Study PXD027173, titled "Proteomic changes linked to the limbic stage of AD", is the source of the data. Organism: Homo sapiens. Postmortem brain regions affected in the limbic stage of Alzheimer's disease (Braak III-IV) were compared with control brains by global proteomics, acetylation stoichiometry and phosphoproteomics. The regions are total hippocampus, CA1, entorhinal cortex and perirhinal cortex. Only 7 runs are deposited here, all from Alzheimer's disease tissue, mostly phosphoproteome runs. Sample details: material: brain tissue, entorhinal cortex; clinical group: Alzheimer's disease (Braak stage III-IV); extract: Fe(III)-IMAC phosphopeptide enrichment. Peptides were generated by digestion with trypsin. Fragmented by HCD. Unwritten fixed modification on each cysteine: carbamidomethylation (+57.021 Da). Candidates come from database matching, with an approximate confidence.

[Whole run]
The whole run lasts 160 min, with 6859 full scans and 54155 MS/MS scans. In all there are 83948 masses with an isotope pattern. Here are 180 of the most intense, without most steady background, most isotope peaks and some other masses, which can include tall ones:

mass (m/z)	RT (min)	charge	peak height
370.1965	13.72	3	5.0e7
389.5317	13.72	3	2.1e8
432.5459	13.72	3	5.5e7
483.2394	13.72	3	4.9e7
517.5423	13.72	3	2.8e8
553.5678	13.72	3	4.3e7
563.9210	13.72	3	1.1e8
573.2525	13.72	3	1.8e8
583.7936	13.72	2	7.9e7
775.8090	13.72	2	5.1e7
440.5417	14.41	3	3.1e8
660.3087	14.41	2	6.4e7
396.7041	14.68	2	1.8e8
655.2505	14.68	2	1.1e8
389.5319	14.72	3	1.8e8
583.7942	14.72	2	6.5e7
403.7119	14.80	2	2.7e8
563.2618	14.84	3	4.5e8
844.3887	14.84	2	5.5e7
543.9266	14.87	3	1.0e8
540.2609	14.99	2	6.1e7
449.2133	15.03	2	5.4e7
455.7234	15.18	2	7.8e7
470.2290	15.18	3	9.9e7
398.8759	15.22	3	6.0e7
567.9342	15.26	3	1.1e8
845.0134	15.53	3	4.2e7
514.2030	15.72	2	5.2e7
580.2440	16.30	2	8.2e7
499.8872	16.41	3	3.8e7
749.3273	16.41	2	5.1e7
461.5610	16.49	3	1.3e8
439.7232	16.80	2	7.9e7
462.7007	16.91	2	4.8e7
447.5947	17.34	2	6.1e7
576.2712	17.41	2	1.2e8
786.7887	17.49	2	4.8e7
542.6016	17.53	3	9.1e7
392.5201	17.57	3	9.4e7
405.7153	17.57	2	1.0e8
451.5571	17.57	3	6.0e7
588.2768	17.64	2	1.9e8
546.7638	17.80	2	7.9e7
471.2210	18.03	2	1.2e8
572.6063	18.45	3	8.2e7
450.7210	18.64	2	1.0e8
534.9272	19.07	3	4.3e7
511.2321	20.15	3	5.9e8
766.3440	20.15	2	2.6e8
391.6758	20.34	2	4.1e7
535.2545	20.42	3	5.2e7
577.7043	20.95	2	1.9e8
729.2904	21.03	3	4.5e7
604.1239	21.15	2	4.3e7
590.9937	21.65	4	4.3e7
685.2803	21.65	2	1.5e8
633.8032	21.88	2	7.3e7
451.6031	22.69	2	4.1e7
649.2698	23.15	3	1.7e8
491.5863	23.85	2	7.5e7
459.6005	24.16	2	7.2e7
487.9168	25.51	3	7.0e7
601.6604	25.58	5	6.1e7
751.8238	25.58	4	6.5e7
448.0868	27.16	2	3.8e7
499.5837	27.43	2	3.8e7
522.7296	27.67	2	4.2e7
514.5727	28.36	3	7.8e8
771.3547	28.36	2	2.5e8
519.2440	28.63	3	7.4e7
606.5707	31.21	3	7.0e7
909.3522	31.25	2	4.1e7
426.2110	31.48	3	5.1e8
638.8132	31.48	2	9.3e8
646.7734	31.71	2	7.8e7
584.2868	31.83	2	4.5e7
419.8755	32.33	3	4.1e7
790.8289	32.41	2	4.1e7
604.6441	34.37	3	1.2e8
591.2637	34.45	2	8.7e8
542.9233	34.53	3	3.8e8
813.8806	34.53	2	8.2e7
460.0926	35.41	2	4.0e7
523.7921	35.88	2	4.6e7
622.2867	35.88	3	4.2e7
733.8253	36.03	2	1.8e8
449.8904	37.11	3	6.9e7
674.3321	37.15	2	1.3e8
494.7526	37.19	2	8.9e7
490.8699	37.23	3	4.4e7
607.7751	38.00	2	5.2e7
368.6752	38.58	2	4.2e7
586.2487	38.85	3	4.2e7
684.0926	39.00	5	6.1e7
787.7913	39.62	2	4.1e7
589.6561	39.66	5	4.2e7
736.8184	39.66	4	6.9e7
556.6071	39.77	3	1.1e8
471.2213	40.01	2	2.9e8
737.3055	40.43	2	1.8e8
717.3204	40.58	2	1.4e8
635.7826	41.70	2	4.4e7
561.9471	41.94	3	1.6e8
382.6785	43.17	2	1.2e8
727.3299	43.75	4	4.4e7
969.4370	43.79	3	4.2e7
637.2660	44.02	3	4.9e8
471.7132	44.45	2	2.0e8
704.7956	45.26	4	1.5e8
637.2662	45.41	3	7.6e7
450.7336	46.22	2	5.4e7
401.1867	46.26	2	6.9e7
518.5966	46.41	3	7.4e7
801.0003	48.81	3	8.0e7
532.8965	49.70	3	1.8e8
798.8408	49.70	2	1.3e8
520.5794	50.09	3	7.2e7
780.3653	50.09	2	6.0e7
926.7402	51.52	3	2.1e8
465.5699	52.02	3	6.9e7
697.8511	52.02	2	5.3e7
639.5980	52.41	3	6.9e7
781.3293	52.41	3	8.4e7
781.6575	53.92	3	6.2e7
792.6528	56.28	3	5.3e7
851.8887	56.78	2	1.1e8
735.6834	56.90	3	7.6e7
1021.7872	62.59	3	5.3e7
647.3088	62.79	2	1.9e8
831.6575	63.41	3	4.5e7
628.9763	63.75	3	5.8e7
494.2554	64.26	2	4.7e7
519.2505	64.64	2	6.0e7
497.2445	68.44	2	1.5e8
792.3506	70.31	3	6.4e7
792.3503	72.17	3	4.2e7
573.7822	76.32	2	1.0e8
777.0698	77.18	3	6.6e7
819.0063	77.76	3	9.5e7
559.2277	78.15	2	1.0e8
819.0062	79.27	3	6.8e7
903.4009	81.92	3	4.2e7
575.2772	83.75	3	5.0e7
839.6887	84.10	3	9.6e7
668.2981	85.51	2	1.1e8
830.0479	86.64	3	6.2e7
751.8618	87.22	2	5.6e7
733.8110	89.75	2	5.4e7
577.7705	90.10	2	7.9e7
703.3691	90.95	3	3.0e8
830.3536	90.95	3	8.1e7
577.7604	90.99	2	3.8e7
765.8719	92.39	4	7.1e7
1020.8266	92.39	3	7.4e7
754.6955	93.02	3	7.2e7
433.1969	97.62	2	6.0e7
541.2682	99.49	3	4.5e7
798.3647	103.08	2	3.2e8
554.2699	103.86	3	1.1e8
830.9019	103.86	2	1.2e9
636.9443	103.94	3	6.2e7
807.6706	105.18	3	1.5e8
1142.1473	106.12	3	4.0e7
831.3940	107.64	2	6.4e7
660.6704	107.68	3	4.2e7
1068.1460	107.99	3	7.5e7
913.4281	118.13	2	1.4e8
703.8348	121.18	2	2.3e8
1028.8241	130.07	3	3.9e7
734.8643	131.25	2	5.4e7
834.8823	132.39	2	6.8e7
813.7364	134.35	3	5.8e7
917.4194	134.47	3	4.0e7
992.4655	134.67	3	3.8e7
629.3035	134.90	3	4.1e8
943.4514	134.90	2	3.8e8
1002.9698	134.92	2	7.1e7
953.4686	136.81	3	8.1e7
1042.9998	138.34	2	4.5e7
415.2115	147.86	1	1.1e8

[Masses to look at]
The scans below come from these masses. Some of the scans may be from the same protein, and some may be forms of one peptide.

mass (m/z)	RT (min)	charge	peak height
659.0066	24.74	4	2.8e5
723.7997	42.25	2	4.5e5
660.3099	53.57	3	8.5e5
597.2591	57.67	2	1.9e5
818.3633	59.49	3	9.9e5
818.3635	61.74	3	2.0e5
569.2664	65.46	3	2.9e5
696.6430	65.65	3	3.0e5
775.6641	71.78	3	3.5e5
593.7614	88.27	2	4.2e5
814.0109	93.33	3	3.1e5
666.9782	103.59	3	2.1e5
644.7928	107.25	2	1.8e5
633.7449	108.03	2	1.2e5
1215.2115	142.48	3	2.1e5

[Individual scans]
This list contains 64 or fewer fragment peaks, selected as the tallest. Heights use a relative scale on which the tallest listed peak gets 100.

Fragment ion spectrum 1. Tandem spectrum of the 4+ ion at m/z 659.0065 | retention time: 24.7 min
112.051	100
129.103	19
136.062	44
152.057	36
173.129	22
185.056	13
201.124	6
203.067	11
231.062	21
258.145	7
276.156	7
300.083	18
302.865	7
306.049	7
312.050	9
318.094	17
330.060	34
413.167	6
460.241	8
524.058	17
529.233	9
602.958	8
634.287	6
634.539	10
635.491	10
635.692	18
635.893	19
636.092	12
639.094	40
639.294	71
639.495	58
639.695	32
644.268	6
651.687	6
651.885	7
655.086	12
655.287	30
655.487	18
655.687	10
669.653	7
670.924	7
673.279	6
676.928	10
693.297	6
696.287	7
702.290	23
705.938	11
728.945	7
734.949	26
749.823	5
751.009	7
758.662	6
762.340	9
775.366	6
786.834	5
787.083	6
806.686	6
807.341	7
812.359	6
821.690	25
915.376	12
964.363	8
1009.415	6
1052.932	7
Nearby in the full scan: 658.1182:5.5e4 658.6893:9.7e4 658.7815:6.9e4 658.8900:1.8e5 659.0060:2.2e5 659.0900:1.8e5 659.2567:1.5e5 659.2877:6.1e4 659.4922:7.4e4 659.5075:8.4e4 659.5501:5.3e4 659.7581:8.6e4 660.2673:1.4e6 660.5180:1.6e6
Candidates, best first:
1) DDSLSSTSEDS[+79.9663]EKDEKDEDHER (fairly high, 90%)
From: Bridge-like lipid transfer protein family member 1 (BLTP1, Q2LD37)
Matched peaks:
112.051	100	none
129.103	19	none
136.062	44	none
152.057	36	none
173.129	22	none
185.056	13	none
201.124	6	none
203.067	11	a_2
231.062	21	b_2
258.145	7	none
276.156	7	none
300.083	18	b_3-H2O
302.865	7	none
306.049	7	none
312.050	9	none
318.094	17	b_3
330.060	34	none
413.167	6	b_4-H2O
460.241	8	none
524.058	17	none
529.233	9	y_8 2+
602.958	8	none
634.287	6	none
634.539	10	none
635.491	10	none
635.692	18	none
635.893	19	none
636.092	12	none
639.094	40	none
639.294	71	none
639.495	58	none
639.695	32	none
644.268	6	none
651.687	6	none
651.885	7	none
655.086	12	none
655.287	30	none
655.487	18	none
655.687	10	none
669.653	7	none
670.924	7	none
673.279	6	none
676.928	10	y_16 3+
693.297	6	none
696.287	7	none
702.290	23	none
705.938	11	y_17 3+
728.945	7	none
734.949	26	y_18 3+
749.823	5	y_12-H3PO4 2+
751.009	7	none
758.662	6	none
762.340	9	none
775.366	6	none
786.834	5	none
787.083	6	none
806.686	6	none
807.341	7	y_13-H3PO4 2+
812.359	6	none
821.690	25	none
915.376	12	y_15-H3PO4 2+
964.363	8	y_15 2+
1009.415	6	y_17-H3PO4 2+
1052.932	7	y_18-H3PO4 2+

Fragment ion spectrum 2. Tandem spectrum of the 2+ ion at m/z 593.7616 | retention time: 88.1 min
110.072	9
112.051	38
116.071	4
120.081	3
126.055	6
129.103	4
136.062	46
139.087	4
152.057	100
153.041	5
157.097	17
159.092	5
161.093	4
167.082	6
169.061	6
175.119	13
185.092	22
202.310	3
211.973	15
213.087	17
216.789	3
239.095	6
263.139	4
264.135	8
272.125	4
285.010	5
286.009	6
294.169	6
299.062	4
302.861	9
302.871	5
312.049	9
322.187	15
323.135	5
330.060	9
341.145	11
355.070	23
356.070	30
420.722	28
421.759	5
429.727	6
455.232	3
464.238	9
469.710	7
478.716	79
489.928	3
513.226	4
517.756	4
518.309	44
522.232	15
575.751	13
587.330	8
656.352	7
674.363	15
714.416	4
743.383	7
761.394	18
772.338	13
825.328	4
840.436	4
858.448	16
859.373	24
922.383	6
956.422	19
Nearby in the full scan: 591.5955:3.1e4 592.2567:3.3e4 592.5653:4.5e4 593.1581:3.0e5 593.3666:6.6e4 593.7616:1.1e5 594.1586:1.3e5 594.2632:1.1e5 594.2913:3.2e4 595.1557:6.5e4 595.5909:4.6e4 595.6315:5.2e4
Candidates, best first:
1) [+42.0106]-TSPSSS[+79.9663]PVFR (high, 98%)
From: Transient receptor potential cation channel subfamily V member 2 (TRPV2, Q9Y5S1)
Matched peaks:
110.072	9	none
112.051	38	none
116.071	4	a_1
120.081	3	F immonium
126.055	6	none
129.103	4	none
136.062	46	none
139.087	4	none
152.057	100	none
153.041	5	none
157.097	17	none
159.092	5	none
161.093	4	none
167.082	6	none
169.061	6	none
175.119	13	y_1
185.092	22	none
202.310	3	none
211.973	15	none
213.087	17	b_2-H2O
216.789	3	none
239.095	6	none
263.139	4	none
264.135	8	none
272.125	4	internal SPS
285.010	5	none
286.009	6	none
294.169	6	y_5-H3PO4 2+
299.062	4	none
302.861	9	none
302.871	5	none
312.049	9	none
322.187	15	y_2
323.135	5	none
330.060	9	none
341.145	11	none
355.070	23	none
356.070	30	none
420.722	28	none
421.759	5	none
429.727	6	y_8-H3PO4 2+
455.232	3	none
464.238	9	none
469.710	7	y_8-H2O 2+
478.716	79	y_8 2+
489.928	3	none
513.226	4	y_9-H2O 2+
517.756	4	none
518.309	44	y_4
522.232	15	y_9 2+
575.751	13	none
587.330	8	y_5-H3PO4
656.352	7	none
674.363	15	y_6-H3PO4
714.416	4	none
743.383	7	none
761.394	18	y_7-H3PO4
772.338	13	y_6
825.328	4	none
840.436	4	none
858.448	16	y_8-H3PO4
859.373	24	y_7
922.383	6	none
956.422	19	y_8

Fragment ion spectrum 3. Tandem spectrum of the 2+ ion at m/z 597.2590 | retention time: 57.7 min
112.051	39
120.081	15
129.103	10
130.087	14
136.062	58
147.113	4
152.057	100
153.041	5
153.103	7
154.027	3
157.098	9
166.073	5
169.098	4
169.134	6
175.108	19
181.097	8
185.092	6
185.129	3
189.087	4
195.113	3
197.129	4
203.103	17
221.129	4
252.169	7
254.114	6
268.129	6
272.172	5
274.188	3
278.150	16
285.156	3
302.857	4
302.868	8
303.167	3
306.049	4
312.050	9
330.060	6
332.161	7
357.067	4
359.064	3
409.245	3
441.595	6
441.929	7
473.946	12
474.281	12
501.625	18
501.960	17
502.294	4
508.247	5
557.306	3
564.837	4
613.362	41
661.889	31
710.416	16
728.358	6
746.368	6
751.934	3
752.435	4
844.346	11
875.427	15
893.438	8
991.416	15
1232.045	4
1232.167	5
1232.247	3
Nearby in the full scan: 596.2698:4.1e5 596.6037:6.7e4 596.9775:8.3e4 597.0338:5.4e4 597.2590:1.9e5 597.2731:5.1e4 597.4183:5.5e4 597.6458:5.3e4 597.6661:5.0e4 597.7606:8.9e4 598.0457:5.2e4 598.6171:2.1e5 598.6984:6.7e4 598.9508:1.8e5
Candidates, best first:
1) TTFSENLSS[+79.9663]K (very low, 35%)
2) TTFSENLS[+79.9663]SK (very low, 30%)
3) TTFS[+79.9663]ENLSSK (very low, 20%)
From: Bridge-like lipid transfer protein family member 1 (BLTP1, Q2LD37)
Matched peaks (best match):
112.051	39	none
120.081	15	F immonium
129.103	10	y_1-H2O
130.087	14	y_1-NH3
136.062	58	none
147.113	4	y_1
152.057	100	none
153.041	5	none
153.103	7	none
154.027	3	none
157.098	9	none
166.073	5	none
169.098	4	none
169.134	6	none
175.108	19	a_2
181.097	8	none
185.092	6	b_2-H2O
185.129	3	none
189.087	4	none
195.113	3	none
197.129	4	none
203.103	17	b_2
221.129	4	none
252.169	7	none
254.114	6	none
268.129	6	none
272.172	5	none
274.188	3	none
278.150	16	none
285.156	3	none
302.857	4	none
302.868	8	none
303.167	3	y_3-H3PO4
306.049	4	none
312.050	9	none
330.060	6	none
332.161	7	b_3-H2O
357.067	4	none
359.064	3	none
409.245	3	none
441.595	6	none
441.929	7	none
473.946	12	none
474.281	12	none
501.625	18	none
501.960	17	none
502.294	4	none
508.247	5	none
557.306	3	none
564.837	4	none
613.362	41	none
661.889	31	none
710.416	16	none
728.358	6	none
746.368	6	y_7-H3PO4
751.934	3	none
752.435	4	none
844.346	11	y_7
875.427	15	none
893.438	8	y_8-H3PO4
991.416	15	y_8
1232.045	4	none
1232.167	5	none
1232.247	3	none

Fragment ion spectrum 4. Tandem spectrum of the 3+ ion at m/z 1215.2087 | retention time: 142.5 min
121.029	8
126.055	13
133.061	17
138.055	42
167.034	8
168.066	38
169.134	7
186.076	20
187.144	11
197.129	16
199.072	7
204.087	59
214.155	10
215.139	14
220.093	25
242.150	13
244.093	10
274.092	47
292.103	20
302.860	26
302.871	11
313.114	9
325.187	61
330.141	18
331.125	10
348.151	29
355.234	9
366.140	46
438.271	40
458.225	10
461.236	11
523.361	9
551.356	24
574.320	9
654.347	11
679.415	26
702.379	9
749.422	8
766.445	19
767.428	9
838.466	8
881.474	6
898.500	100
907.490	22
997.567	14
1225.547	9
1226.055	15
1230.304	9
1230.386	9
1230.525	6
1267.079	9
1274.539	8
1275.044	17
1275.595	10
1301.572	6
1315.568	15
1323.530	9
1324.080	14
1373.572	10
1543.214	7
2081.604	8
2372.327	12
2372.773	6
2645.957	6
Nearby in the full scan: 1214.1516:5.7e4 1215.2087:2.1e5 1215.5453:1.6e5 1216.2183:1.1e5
Candidates, best first:
1) TLENPVLAS[+79.9663]PPKEDEDGAS[+79.9663]EENYVPVQLLQSN isolated at M+1 (medium, 75%)
2) TLENPVLAS[+79.9663]PPKEDEDGASEENY[+79.9663]VPVQLLQSN isolated at M+1 (very low, 15%)
From: Transient receptor potential cation channel subfamily V member 2 (TRPV2, Q9Y5S1)
Matched peaks (best match):
121.029	8	none
126.055	13	none
133.061	17	y_1
138.055	42	none
167.034	8	none
168.066	38	none
169.134	7	none
186.076	20	none
187.144	11	a_2
197.129	16	b_2-H2O
199.072	7	none
204.087	59	none
214.155	10	none
215.139	14	b_2
220.093	25	y_2
242.150	13	none
244.093	10	internal DGA
274.092	47	none
292.103	20	none
302.860	26	none
302.871	11	none
313.114	9	none
325.187	61	internal PVQ
330.141	18	y_3-H2O
331.125	10	y_3-NH3
348.151	29	y_3
355.234	9	internal QLL
366.140	46	none
438.271	40	internal PVQL
458.225	10	b_4
461.236	11	y_4
523.361	9	none
551.356	24	internal PVQLL
574.320	9	y_5
654.347	11	b_6
679.415	26	internal PVQLLQ
702.379	9	y_6
749.422	8	b_7-H2O
766.445	19	none
767.428	9	b_7
838.466	8	b_8
881.474	6	y_8-NH3
898.500	100	y_8
907.490	22	b_9-H3PO4
997.567	14	y_9
1225.547	9	none
1226.055	15	none
1230.304	9	none
1230.386	9	none
1230.525	6	none
1267.079	9	none
1274.539	8	b_23-H3PO4 2+
1275.044	17	b_23-H3PO4 2+ isotope
1275.595	10	none
1301.572	6	none
1315.568	15	none
1323.530	9	b_23 2+
1324.080	14	b_24-H3PO4 2+
1373.572	10	none
1543.214	7	none
2081.604	8	none
2372.327	12	none
2372.773	6	none
2645.957	6	none

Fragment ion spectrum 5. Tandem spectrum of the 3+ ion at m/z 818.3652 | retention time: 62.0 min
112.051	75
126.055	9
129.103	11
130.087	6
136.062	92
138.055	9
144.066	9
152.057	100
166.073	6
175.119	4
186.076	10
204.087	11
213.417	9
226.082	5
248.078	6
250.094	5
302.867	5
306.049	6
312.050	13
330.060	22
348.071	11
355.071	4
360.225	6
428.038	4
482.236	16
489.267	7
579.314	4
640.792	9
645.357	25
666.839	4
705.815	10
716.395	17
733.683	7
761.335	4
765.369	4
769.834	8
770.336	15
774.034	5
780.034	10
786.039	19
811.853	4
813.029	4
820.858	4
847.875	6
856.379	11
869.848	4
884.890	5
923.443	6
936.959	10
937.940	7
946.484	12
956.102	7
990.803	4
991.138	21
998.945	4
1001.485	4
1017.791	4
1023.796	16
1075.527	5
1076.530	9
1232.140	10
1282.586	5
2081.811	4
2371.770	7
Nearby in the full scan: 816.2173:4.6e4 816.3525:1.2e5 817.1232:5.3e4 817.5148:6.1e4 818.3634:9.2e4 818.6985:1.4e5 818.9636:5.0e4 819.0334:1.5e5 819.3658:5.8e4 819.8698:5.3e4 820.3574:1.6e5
Candidates, best first:
1) KSEHPESSLS[+79.9663]SEEETAGVENVK (very low, 30%)
2) KSEHPESSLSS[+79.9663]EEETAGVENVK (very low, 25%)
3) KSEHPESS[+79.9663]LSSEEETAGVENVK (very low, 20%)
4) KSEHPES[+79.9663]SLSSEEETAGVENVK (very low, 15%)
From: Receptor-type tyrosine-protein phosphatase N2 (PTPRN2, Q92932)
Matched peaks (best match):
112.051	75	none
126.055	9	none
129.103	11	y_1-H2O
130.087	6	y_1-NH3
136.062	92	none
138.055	9	none
144.066	9	none
152.057	100	none
166.073	6	none
175.119	4	none
186.076	10	none
204.087	11	none
213.417	9	none
226.082	5	none
248.078	6	none
250.094	5	none
302.867	5	none
306.049	6	none
312.050	13	none
330.060	22	none
348.071	11	none
355.071	4	none
360.225	6	y_3
428.038	4	none
482.236	16	b_4
489.267	7	y_4
579.314	4	none
640.792	9	b_12-H3PO4 2+
645.357	25	y_6
666.839	4	none
705.815	10	none
716.395	17	y_7
733.683	7	none
761.335	4	none
765.369	4	none
769.834	8	b_14-H3PO4 2+
770.336	15	b_14-H3PO4 2+ isotope
774.034	5	none
780.034	10	none
786.039	19	none
811.853	4	none
813.029	4	none
820.858	4	y_15-H2O 2+
847.875	6	none
856.379	11	none
869.848	4	none
884.890	5	none
923.443	6	none
936.959	10	none
937.940	7	none
946.484	12	y_9
956.102	7	none
990.803	4	none
991.138	21	none
998.945	4	none
1001.485	4	none
1017.791	4	none
1023.796	16	none
1075.527	5	y_10
1076.530	9	none
1232.140	10	none
1282.586	5	none
2081.811	4	none
2371.770	7	none

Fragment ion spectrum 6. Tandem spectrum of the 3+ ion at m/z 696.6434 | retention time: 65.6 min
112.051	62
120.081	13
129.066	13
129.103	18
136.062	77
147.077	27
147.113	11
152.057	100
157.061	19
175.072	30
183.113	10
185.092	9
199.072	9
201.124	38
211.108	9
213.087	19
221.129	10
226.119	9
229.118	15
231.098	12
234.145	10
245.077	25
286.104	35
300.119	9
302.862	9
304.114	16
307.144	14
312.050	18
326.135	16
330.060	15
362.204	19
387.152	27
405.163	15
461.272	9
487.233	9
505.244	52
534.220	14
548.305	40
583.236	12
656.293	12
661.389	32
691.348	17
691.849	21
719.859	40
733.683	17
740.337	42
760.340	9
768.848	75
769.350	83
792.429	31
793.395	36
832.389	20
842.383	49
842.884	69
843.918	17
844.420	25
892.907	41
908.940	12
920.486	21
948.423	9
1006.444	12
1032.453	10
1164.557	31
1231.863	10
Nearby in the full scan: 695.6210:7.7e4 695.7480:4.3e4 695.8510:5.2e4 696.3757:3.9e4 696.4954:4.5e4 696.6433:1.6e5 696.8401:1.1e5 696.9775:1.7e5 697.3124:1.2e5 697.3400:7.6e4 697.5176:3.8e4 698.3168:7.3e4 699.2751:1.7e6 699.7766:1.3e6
Candidates, best first:
1) SSETFGPAGVRS[+79.9663]PTEPTCK (high, 98%)
From: Bridge-like lipid transfer protein family member 1 (BLTP1, Q2LD37)
Matched peaks:
112.051	62	none
120.081	13	F immonium
129.066	13	internal AG
129.103	18	y_1-H2O
136.062	77	none
147.077	27	a_2
147.113	11	y_1
152.057	100	none
157.061	19	b_2-H2O
175.072	30	b_2
183.113	10	none
185.092	9	none
199.072	9	none
201.124	38	none
211.108	9	none
213.087	19	internal ET-H2O
221.129	10	none
226.119	9	internal GPA
229.118	15	none
231.098	12	internal ET
234.145	10	none
245.077	25	none
286.104	35	b_3-H2O
300.119	9	none
302.862	9	none
304.114	16	b_3
307.144	14	y_2
312.050	18	none
326.135	16	none
330.060	15	none
362.204	19	none
387.152	27	b_4-H2O
405.163	15	b_4
461.272	9	none
487.233	9	y_4-H2O
505.244	52	y_4
534.220	14	b_5-H2O
548.305	40	none
583.236	12	none
656.293	12	y_11 2+
661.389	32	none
691.348	17	y_13-H3PO4 2+
691.849	21	y_13-H3PO4 2+ isotope
719.859	40	y_14-H3PO4 2+
733.683	17	none
740.337	42	y_13 2+
760.340	9	y_14-NH3 2+
768.848	75	y_14 2+
769.350	83	y_14 2+ isotope
792.429	31	none
793.395	36	y_15-H3PO4 2+
832.389	20	y_7
842.383	49	y_15 2+
842.884	69	y_15 2+ isotope
843.918	17	y_16-H3PO4 2+
844.420	25	y_16-H3PO4 2+ isotope
892.907	41	y_16 2+
908.940	12	none
920.486	21	none
948.423	9	y_17-H2O 2+
1006.444	12	none
1032.453	10	none
1164.557	31	none
1231.863	10	none
Apparently also in the isolation window: EVDEQMLSVQSK, 2+, precursor 696.84. Ions: b_2 (229.118), y_2 (234.145), y_3 (362.204), y_4 (461.272), y_5 (548.305), y_6 (661.389), y_7 (792.429), y_8 (920.486), y_10 (1164.557)

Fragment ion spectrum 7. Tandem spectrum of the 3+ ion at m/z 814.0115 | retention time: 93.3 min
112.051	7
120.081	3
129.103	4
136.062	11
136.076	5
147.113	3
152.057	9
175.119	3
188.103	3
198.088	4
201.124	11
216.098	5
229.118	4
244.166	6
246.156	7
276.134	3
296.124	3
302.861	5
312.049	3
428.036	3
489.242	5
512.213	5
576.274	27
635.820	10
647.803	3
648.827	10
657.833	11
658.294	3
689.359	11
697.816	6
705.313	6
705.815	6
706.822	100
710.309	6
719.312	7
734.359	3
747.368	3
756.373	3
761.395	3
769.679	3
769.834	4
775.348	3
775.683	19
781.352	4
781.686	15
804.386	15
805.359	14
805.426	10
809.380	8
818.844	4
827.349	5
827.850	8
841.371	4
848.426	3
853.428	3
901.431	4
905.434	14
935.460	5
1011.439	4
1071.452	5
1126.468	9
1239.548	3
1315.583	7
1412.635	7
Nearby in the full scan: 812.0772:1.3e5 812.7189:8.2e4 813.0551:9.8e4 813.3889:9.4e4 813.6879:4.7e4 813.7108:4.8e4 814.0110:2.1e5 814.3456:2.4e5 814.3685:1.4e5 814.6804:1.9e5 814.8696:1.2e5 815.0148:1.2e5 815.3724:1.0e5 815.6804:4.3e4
Candidates, best first:
1) DLDTHQVSDDLS[+79.9663]ETDISNEAR (high, 99%)
From: Rab effector MyRIP (MYRIP, Q8NFW9)
Matched peaks:
112.051	7	none
120.081	3	none
129.103	4	none
136.062	11	none
136.076	5	none
147.113	3	none
152.057	9	none
175.119	3	y_1
188.103	3	y_3 2+
198.088	4	none
201.124	11	a_2
216.098	5	none
229.118	4	b_2
244.166	6	none
246.156	7	y_2
276.134	3	none
296.124	3	none
302.861	5	none
312.049	3	none
428.036	3	none
489.242	5	y_4
512.213	5	none
576.274	27	y_5
635.820	10	none
647.803	3	none
648.827	10	none
657.833	11	none
658.294	3	none
689.359	11	y_6
697.816	6	none
705.313	6	none
705.815	6	none
706.822	100	none
710.309	6	b_6
719.312	7	b_13-H3PO4 2+
734.359	3	none
747.368	3	none
756.373	3	none
761.395	3	none
769.679	3	none
769.834	4	b_14-H3PO4 2+
775.348	3	none
775.683	19	none
781.352	4	prec-H3PO4 3+
781.686	15	none
804.386	15	y_7
805.359	14	none
805.426	10	none
809.380	8	b_7
818.844	4	none
827.349	5	b_15-H3PO4 2+
827.850	8	b_15-H3PO4 2+ isotope
841.371	4	none
848.426	3	none
853.428	3	none
901.431	4	none
905.434	14	y_8
935.460	5	none
1011.439	4	b_9
1071.452	5	none
1126.468	9	b_10
1239.548	3	b_11
1315.583	7	none
1412.635	7	none

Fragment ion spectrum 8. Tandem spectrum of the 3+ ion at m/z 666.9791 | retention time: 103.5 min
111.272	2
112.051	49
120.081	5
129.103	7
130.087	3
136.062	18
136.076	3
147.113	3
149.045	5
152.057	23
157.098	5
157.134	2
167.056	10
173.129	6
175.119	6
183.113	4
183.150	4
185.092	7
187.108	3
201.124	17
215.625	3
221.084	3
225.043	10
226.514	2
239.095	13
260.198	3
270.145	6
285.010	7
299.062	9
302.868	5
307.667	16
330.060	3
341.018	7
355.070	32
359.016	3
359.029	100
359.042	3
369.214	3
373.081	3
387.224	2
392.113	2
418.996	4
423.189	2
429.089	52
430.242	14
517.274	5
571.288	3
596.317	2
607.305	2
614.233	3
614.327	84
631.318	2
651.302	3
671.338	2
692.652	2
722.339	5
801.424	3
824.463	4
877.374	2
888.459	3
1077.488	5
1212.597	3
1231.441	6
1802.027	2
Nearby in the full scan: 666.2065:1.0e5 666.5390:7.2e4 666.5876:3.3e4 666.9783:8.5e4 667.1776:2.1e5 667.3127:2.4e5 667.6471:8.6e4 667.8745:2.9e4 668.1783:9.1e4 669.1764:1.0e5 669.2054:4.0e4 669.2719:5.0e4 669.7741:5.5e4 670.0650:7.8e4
Candidates, best first:
1) ISSVSSQFS[+79.9663]DGPIPSPSAR (medium, 75%)
2) ISSVSS[+79.9663]QFSDGPIPSPSAR (very low, 5%)
3) ISSVS[+79.9663]SQFSDGPIPSPSAR (very low, 5%)
From: Receptor-type tyrosine-protein phosphatase N2 (PTPRN2, Q92932)
Matched peaks (best match):
111.272	2	none
112.051	49	none
120.081	5	F immonium
129.103	7	none
130.087	3	none
136.062	18	none
136.076	3	none
147.113	3	none
149.045	5	none
152.057	23	none
157.098	5	none
157.134	2	none
167.056	10	none
173.129	6	a_2
175.119	6	y_1
183.113	4	b_2-H2O
183.150	4	none
185.092	7	none
187.108	3	none
201.124	17	b_2
215.625	3	y_4 2+
221.084	3	none
225.043	10	none
226.514	2	none
239.095	13	none
260.198	3	none
270.145	6	b_3-H2O
285.010	7	none
299.062	9	none
302.868	5	none
307.667	16	y_6 2+
330.060	3	none
341.018	7	none
355.070	32	none
359.016	3	none
359.029	100	none
359.042	3	none
369.214	3	b_4-H2O
373.081	3	none
387.224	2	b_4
392.113	2	none
418.996	4	none
423.189	2	none
429.089	52	none
430.242	14	y_4
517.274	5	y_5
571.288	3	none
596.317	2	y_6-H2O
607.305	2	none
614.233	3	none
614.327	84	y_6
631.318	2	none
651.302	3	none
671.338	2	b_7-H2O
692.652	2	none
722.339	5	none
801.424	3	none
824.463	4	y_8
877.374	2	none
888.459	3	none
1077.488	5	b_11-H3PO4
1212.597	3	y_12-H3PO4
1231.441	6	none
1802.027	2	none

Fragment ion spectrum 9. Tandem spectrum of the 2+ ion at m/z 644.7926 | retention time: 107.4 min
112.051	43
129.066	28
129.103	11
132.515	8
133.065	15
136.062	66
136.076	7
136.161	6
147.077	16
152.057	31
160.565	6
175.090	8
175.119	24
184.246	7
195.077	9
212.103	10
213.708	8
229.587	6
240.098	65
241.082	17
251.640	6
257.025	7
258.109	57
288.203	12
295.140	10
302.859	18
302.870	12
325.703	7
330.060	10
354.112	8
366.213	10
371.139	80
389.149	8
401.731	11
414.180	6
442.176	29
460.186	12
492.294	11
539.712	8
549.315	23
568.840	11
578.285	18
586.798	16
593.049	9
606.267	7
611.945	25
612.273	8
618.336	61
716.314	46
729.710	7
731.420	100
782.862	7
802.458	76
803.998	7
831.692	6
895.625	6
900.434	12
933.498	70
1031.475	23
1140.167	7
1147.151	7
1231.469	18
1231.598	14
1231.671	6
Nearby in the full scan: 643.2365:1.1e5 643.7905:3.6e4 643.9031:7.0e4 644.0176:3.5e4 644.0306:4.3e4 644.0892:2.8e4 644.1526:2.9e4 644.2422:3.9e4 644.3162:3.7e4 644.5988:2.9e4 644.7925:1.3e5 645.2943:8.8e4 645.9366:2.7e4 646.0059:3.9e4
Candidates, best first:
1) EQMAIS[+79.9663]GGFIR (high, 99%)
From: Synaptosomal-associated protein 25 (SNAP25, P60880)
Matched peaks:
112.051	43	none
129.066	28	none
129.103	11	none
132.515	8	none
133.065	15	none
136.062	66	none
136.076	7	none
136.161	6	none
147.077	16	none
152.057	31	none
160.565	6	none
175.090	8	none
175.119	24	y_1
184.246	7	none
195.077	9	none
212.103	10	none
213.708	8	none
229.587	6	none
240.098	65	b_2-H2O
241.082	17	b_2-NH3
251.640	6	none
257.025	7	none
258.109	57	b_2
288.203	12	y_2
295.140	10	none
302.859	18	none
302.870	12	none
325.703	7	none
330.060	10	none
354.112	8	none
366.213	10	y_7-H3PO4 2+
371.139	80	b_3-H2O
389.149	8	b_3
401.731	11	y_8-H3PO4 2+
414.180	6	none
442.176	29	b_4-H2O
460.186	12	b_4
492.294	11	y_4
539.712	8	none
549.315	23	y_5
568.840	11	none
578.285	18	none
586.798	16	none
593.049	9	none
606.267	7	none
611.945	25	none
612.273	8	none
618.336	61	y_6-H3PO4
716.314	46	y_6
729.710	7	none
731.420	100	y_7-H3PO4
782.862	7	none
802.458	76	y_8-H3PO4
803.998	7	none
831.692	6	none
895.625	6	none
900.434	12	y_8
933.498	70	y_9-H3PO4
1031.475	23	y_9
1140.167	7	none
1147.151	7	none
1231.469	18	none
1231.598	14	none
1231.671	6	none

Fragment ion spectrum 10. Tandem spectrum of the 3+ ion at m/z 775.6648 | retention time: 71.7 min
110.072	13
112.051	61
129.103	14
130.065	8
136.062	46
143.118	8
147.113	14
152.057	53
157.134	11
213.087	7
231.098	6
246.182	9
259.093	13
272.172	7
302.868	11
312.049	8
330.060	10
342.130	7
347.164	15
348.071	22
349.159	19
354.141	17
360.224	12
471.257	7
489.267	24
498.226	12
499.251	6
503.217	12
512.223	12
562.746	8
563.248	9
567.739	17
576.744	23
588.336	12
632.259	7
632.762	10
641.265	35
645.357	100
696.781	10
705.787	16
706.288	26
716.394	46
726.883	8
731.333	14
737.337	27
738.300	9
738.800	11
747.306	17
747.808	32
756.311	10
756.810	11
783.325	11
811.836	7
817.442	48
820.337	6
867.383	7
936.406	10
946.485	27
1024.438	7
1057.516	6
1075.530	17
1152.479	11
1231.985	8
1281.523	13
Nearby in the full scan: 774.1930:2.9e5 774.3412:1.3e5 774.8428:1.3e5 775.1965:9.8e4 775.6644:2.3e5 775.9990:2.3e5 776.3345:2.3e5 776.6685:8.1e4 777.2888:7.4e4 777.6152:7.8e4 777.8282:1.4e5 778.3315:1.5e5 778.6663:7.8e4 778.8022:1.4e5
Candidates, best first:
1) SEHPESSLS[+79.9663]SEEETAGVENVK (medium, 70%)
2) SEHPESSLSS[+79.9663]EEETAGVENVK (very low, 15%)
3) SEHPESS[+79.9663]LSSEEETAGVENVK (very low, 10%)
4) SEHPES[+79.9663]SLSSEEETAGVENVK (very low, 5%)
From: Receptor-type tyrosine-protein phosphatase N2 (PTPRN2, Q92932)
Matched peaks (best match):
110.072	13	H immonium
112.051	61	none
129.103	14	y_1-H2O
130.065	8	none
136.062	46	none
143.118	8	none
147.113	14	y_1
152.057	53	none
157.134	11	none
213.087	7	internal ET-H2O
231.098	6	internal ET
246.182	9	y_2
259.093	13	internal EE
272.172	7	none
302.868	11	none
312.049	8	none
330.060	10	none
342.130	7	none
347.164	15	none
348.071	22	none
349.159	19	none
354.141	17	b_3
360.224	12	y_3
471.257	7	y_4-H2O
489.267	24	y_4
498.226	12	none
499.251	6	none
503.217	12	none
512.223	12	b_10-H3PO4 2+
562.746	8	none
563.248	9	none
567.739	17	none
576.744	23	b_11-H3PO4 2+
588.336	12	y_5
632.259	7	none
632.762	10	none
641.265	35	b_12-H3PO4 2+
645.357	100	y_6
696.781	10	none
705.787	16	b_13-H3PO4 2+
706.288	26	b_13-H3PO4 2+ isotope
716.394	46	y_7
726.883	8	none
731.333	14	none
737.337	27	none
738.300	9	none
738.800	11	none
747.306	17	none
747.808	32	none
756.311	10	b_14-H3PO4 2+
756.810	11	b_14-H3PO4 2+ isotope
783.325	11	none
811.836	7	none
817.442	48	y_8
820.337	6	b_16-H3PO4 2+
867.383	7	b_8
936.406	10	b_9-H3PO4
946.485	27	y_9
1024.438	7	none
1057.516	6	y_10-H2O
1075.530	17	y_10
1152.479	11	b_11-H3PO4
1231.985	8	none
1281.523	13	b_12-H3PO4

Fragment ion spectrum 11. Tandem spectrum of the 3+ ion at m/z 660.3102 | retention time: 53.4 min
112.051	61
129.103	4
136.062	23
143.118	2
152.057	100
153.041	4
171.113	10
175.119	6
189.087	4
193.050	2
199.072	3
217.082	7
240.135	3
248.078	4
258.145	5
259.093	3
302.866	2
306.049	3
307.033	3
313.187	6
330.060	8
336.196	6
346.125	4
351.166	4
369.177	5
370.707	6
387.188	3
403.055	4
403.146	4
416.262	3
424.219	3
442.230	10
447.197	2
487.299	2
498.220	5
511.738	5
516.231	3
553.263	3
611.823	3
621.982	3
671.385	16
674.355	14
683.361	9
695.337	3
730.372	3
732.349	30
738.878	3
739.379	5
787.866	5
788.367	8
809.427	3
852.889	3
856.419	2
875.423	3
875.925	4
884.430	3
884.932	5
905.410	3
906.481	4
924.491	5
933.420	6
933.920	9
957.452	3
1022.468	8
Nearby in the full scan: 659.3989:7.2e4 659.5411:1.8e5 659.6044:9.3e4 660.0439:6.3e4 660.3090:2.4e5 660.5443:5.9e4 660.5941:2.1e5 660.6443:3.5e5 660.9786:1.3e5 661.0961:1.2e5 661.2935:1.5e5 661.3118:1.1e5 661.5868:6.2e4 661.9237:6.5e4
Candidates, best first:
1) LGSEEPSKEPSS[+79.9663]PSAQLR (fairly high, 95%)
From: Rab effector MyRIP (MYRIP, Q8NFW9)
Matched peaks:
112.051	61	none
129.103	4	none
136.062	23	none
143.118	2	a_2
152.057	100	none
153.041	4	none
171.113	10	b_2
175.119	6	y_1
189.087	4	none
193.050	2	none
199.072	3	none
217.082	7	none
240.135	3	b_3-H2O
248.078	4	none
258.145	5	b_3
259.093	3	none
302.866	2	none
306.049	3	none
307.033	3	none
313.187	6	internal PSK
330.060	8	none
336.196	6	y_6 2+
346.125	4	internal SEE
351.166	4	none
369.177	5	b_4-H2O
370.707	6	y_7-H3PO4 2+
387.188	3	b_4
403.055	4	none
403.146	4	internal GSEE
416.262	3	y_3
424.219	3	none
442.230	10	internal EPSK
447.197	2	none
487.299	2	y_4
498.220	5	b_5-H2O
511.738	5	y_9 2+
516.231	3	b_5
553.263	3	none
611.823	3	none
621.982	3	none
671.385	16	y_6
674.355	14	none
683.361	9	y_13-H3PO4 2+
695.337	3	none
730.372	3	none
732.349	30	y_13 2+
738.878	3	none
739.379	5	none
787.866	5	y_14-H2O 2+
788.367	8	y_14-H2O 2+ isotope
809.427	3	none
852.889	3	none
856.419	2	none
875.423	3	none
875.925	4	none
884.430	3	y_17-H3PO4 2+
884.932	5	y_17-H3PO4 2+ isotope
905.410	3	none
906.481	4	none
924.491	5	y_9-H3PO4
933.420	6	y_17 2+
933.920	9	y_17 2+ isotope
957.452	3	b_9
1022.468	8	y_9

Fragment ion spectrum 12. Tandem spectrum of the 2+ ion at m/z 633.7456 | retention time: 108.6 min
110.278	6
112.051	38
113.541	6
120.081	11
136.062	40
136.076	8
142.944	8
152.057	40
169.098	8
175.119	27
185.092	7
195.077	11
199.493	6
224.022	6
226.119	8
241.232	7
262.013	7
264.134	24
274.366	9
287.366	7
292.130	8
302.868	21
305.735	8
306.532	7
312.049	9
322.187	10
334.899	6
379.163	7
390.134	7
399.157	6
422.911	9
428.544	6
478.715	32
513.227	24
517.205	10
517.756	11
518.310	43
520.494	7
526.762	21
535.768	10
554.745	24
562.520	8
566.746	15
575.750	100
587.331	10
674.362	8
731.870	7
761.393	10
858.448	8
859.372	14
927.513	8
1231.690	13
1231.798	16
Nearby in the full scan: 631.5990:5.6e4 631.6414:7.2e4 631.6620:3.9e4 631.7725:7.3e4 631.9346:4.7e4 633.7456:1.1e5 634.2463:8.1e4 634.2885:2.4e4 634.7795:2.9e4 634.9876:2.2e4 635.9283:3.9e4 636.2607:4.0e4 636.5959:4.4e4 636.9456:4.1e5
Against scan 2, the neutral mass is about 79.97 Da heavier. Recurring here: that scan's y_1, y_2, y_4, y_7 and y_8 2+.
Candidates, best first:
1) [+42.0106]-TS[+79.9663]PSSS[+79.9663]PVFR (fairly high, 95%)
From: Transient receptor potential cation channel subfamily V member 2 (TRPV2, Q9Y5S1)
Matched peaks:
110.278	6	none
112.051	38	none
113.541	6	none
120.081	11	F immonium
136.062	40	none
136.076	8	none
142.944	8	none
152.057	40	none
169.098	8	none
175.119	27	y_1
185.092	7	none
195.077	11	none
199.493	6	none
224.022	6	none
226.119	8	none
241.232	7	none
262.013	7	none
264.134	24	none
274.366	9	none
287.366	7	none
292.130	8	none
302.868	21	none
305.735	8	none
306.532	7	none
312.049	9	none
322.187	10	y_2
334.899	6	none
379.163	7	none
390.134	7	none
399.157	6	none
422.911	9	none
428.544	6	none
478.715	32	y_8 2+
513.227	24	y_9-H3PO4 2+
517.205	10	none
517.756	11	none
518.310	43	y_4
520.494	7	none
526.762	21	none
535.768	10	none
554.745	24	none
562.520	8	none
566.746	15	none
575.750	100	none
587.331	10	y_5-H3PO4
674.362	8	y_6-H3PO4
731.870	7	none
761.393	10	y_7-H3PO4
858.448	8	y_8-H3PO4
859.372	14	y_7
927.513	8	none
1231.690	13	none
1231.798	16	none

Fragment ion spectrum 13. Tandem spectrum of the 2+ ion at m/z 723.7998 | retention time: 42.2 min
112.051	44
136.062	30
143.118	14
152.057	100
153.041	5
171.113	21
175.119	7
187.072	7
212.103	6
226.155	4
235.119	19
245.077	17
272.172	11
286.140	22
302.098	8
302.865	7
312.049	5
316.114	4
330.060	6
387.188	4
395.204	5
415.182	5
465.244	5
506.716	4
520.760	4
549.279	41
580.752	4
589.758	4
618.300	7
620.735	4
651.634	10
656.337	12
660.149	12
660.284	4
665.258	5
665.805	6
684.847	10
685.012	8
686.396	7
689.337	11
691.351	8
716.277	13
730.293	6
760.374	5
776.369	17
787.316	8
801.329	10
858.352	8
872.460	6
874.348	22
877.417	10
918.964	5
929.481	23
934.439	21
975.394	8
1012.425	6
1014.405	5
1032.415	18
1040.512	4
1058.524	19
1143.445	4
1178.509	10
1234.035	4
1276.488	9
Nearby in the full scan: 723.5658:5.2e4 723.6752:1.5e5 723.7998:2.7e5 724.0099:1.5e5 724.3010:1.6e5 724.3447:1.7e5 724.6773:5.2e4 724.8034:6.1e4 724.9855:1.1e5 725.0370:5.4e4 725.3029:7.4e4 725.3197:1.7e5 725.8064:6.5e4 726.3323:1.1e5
Candidates, best first:
1) VADEGTSAS[+79.9663]PGGYR (high, 99%)
From: Rab effector MyRIP (MYRIP, Q8NFW9)
Matched peaks:
112.051	44	none
136.062	30	none
143.118	14	a_2
152.057	100	none
153.041	5	none
171.113	21	b_2
175.119	7	y_1
187.072	7	none
212.103	6	internal PGG
226.155	4	none
235.119	19	none
245.077	17	none
272.172	11	none
286.140	22	b_3
302.098	8	internal DEG
302.865	7	none
312.049	5	none
316.114	4	internal ADE
330.060	6	none
387.188	4	a_4
395.204	5	y_3
415.182	5	b_4
465.244	5	none
506.716	4	none
520.760	4	none
549.279	41	y_5
580.752	4	none
589.758	4	y_12-H3PO4 2+
618.300	7	y_6-H3PO4
620.735	4	none
651.634	10	none
656.337	12	none
660.149	12	none
660.284	4	b_7
665.258	5	y_13-H2O 2+
665.805	6	none
684.847	10	none
685.012	8	none
686.396	7	none
689.337	11	y_7-H3PO4
691.351	8	none
716.277	13	y_6
730.293	6	none
760.374	5	none
776.369	17	y_8-H3PO4
787.316	8	y_7
801.329	10	none
858.352	8	none
872.460	6	none
874.348	22	y_8
877.417	10	y_9-H3PO4
918.964	5	none
929.481	23	none
934.439	21	y_10-H3PO4
975.394	8	y_9
1012.425	6	none
1014.405	5	y_10-H2O
1032.415	18	y_10
1040.512	4	none
1058.524	19	none
1143.445	4	y_11-H2O
1178.509	10	y_12-H3PO4
1234.035	4	none
1276.488	9	y_12

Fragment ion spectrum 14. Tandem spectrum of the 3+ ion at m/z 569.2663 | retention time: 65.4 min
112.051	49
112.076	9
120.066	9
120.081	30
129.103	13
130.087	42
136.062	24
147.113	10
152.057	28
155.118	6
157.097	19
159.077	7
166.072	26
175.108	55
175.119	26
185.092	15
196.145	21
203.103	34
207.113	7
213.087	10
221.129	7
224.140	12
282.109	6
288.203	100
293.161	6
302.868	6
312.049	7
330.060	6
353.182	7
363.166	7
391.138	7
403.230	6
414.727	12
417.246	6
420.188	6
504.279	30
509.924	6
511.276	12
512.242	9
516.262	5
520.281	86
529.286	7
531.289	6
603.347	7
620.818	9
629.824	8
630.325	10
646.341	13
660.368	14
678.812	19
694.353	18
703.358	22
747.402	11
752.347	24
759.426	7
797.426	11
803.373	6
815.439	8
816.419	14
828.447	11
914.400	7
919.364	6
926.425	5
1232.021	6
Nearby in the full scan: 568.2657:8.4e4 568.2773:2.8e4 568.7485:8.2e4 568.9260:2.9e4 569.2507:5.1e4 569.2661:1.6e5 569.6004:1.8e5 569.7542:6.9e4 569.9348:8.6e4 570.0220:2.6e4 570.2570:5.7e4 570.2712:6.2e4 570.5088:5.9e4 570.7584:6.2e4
Candidates, best first:
1) TTFSENLSS[+79.9663]KQDIR (low, 45%)
2) TTFSENLS[+79.9663]SKQDIR (low, 40%)
3) TTFS[+79.9663]ENLSSKQDIR (very low, 10%)
From: Bridge-like lipid transfer protein family member 1 (BLTP1, Q2LD37)
Matched peaks (best match):
112.051	49	none
112.076	9	none
120.066	9	none
120.081	30	F immonium
129.103	13	none
130.087	42	none
136.062	24	none
147.113	10	none
152.057	28	none
155.118	6	none
157.097	19	none
159.077	7	none
166.072	26	none
175.108	55	a_2
175.119	26	y_1
185.092	15	b_2-H2O
196.145	21	none
203.103	34	b_2
207.113	7	none
213.087	10	none
221.129	7	none
224.140	12	none
282.109	6	none
288.203	100	y_2
293.161	6	none
302.868	6	none
312.049	7	none
330.060	6	none
353.182	7	none
363.166	7	none
391.138	7	none
403.230	6	y_3
414.727	12	none
417.246	6	none
420.188	6	none
504.279	30	none
509.924	6	none
511.276	12	none
512.242	9	none
516.262	5	none
520.281	86	none
529.286	7	none
531.289	6	y_4
603.347	7	none
620.818	9	none
629.824	8	y_11-H3PO4 2+
630.325	10	y_11-H3PO4 2+ isotope
646.341	13	none
660.368	14	none
678.812	19	y_11 2+
694.353	18	none
703.358	22	y_12-H3PO4 2+
747.402	11	none
752.347	24	y_12 2+
759.426	7	none
797.426	11	none
803.373	6	none
815.439	8	y_7-H3PO4
816.419	14	none
828.447	11	none
914.400	7	none
919.364	6	none
926.425	5	none
1232.021	6	none

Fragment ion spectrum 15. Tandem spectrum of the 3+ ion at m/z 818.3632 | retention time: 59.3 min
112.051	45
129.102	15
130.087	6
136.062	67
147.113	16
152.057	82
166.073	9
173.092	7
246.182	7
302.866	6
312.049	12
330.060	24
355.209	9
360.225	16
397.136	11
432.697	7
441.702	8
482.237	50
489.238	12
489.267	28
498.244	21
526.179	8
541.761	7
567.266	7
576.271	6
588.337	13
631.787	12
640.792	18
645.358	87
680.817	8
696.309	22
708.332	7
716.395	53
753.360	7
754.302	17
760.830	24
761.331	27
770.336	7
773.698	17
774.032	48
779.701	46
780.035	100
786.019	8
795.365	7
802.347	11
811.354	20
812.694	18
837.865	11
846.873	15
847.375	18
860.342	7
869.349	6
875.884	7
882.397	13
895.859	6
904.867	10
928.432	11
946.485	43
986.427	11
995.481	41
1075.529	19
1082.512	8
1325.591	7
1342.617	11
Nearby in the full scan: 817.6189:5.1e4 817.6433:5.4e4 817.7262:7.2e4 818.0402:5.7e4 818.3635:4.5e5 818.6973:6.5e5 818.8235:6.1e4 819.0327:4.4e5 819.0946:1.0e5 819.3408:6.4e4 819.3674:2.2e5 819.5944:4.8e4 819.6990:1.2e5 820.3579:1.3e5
Candidates, best first:
1) KSEHPESSLSS[+79.9663]EEETAGVENVK (high, 98%)
From: Receptor-type tyrosine-protein phosphatase N2 (PTPRN2, Q92932)
Matched peaks:
112.051	45	none
129.102	15	y_1-H2O
130.087	6	y_1-NH3
136.062	67	none
147.113	16	y_1
152.057	82	none
166.073	9	none
173.092	7	b_3 2+
246.182	7	y_2
302.866	6	none
312.049	12	none
330.060	24	none
355.209	9	none
360.225	16	y_3
397.136	11	none
432.697	7	b_8-H2O 2+
441.702	8	b_8 2+
482.237	50	b_4
489.238	12	b_9-H2O 2+
489.267	28	y_4
498.244	21	b_9 2+
526.179	8	none
541.761	7	b_10 2+
567.266	7	none
576.271	6	b_11-H3PO4 2+
588.337	13	y_5
631.787	12	none
640.792	18	b_12-H3PO4 2+
645.358	87	y_6
680.817	8	y_13-H3PO4 2+
696.309	22	none
708.332	7	b_6
716.395	53	y_7
753.360	7	none
754.302	17	b_13 2+
760.830	24	none
761.331	27	none
770.336	7	none
773.698	17	none
774.032	48	none
779.701	46	none
780.035	100	none
786.019	8	none
795.365	7	b_7
802.347	11	none
811.354	20	none
812.694	18	prec-NH3 3+
837.865	11	none
846.873	15	none
847.375	18	none
860.342	7	b_15-H2O 2+
869.349	6	b_15 2+
875.884	7	none
882.397	13	b_8
895.859	6	b_16-H2O 2+
904.867	10	b_16 2+
928.432	11	none
946.485	43	y_9
986.427	11	y_18 2+
995.481	41	b_9
1075.529	19	y_10
1082.512	8	b_10
1325.591	7	none
1342.617	11	none

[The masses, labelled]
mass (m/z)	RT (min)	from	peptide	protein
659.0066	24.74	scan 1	DDSLSSTSEDS[+79.9663]EKDEKDEDHER	BLTP1
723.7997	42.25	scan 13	VADEGTSAS[+79.9663]PGGYR	MYRIP
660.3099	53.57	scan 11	LGSEEPSKEPSS[+79.9663]PSAQLR	MYRIP
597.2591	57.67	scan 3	TTFSENLSS[+79.9663]K (site uncertain)	BLTP1
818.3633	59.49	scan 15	KSEHPESSLSS[+79.9663]EEETAGVENVK	PTPRN2
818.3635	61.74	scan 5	KSEHPESSLS[+79.9663]SEEETAGVENVK (site uncertain)	PTPRN2
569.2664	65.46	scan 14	TTFSENLSS[+79.9663]KQDIR (site uncertain)	BLTP1
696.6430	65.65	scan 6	SSETFGPAGVRS[+79.9663]PTEPTCK	BLTP1
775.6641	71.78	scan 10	SEHPESSLS[+79.9663]SEEETAGVENVK (site uncertain)	PTPRN2
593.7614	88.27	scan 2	[+42.0106]-TSPSSS[+79.9663]PVFR	TRPV2
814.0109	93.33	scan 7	DLDTHQVSDDLS[+79.9663]ETDISNEAR	MYRIP
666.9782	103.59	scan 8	ISSVSSQFS[+79.9663]DGPIPSPSAR (site uncertain)	PTPRN2
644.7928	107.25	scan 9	EQMAIS[+79.9663]GGFIR	SNAP25
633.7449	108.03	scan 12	[+42.0106]-TS[+79.9663]PSSS[+79.9663]PVFR	TRPV2
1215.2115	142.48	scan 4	TLENPVLAS[+79.9663]PPKEDEDGAS[+79.9663]EENYVPVQLLQSN isolated at M+1 (site uncertain)	TRPV2

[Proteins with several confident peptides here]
- Scans 1, 3, 6 and 14: 4 peptides of Bridge-like lipid transfer protein family member 1 (BLTP1, Q2LD37). These scans cover residues 1674-1687, 2726-2744 and 3719-3740 of its 5005 residues.
- Scans 2, 4 and 12: 2 peptides of Transient receptor potential cation channel subfamily V member 2 (TRPV2, Q9Y5S1). These scans cover residues 2-11 and 733-764 of its 764 residues.
- Scans 5, 8, 10 and 15: 3 peptides of Receptor-type tyrosine-protein phosphatase N2 (PTPRN2, Q92932). These scans cover residues 427-448 and 690-708 of its 1015 residues.
- Scans 7, 11 and 13: 3 peptides of Rab effector MyRIP (MYRIP, Q8NFW9). These scans cover residues 272-285 and 532-570 of its 859 residues.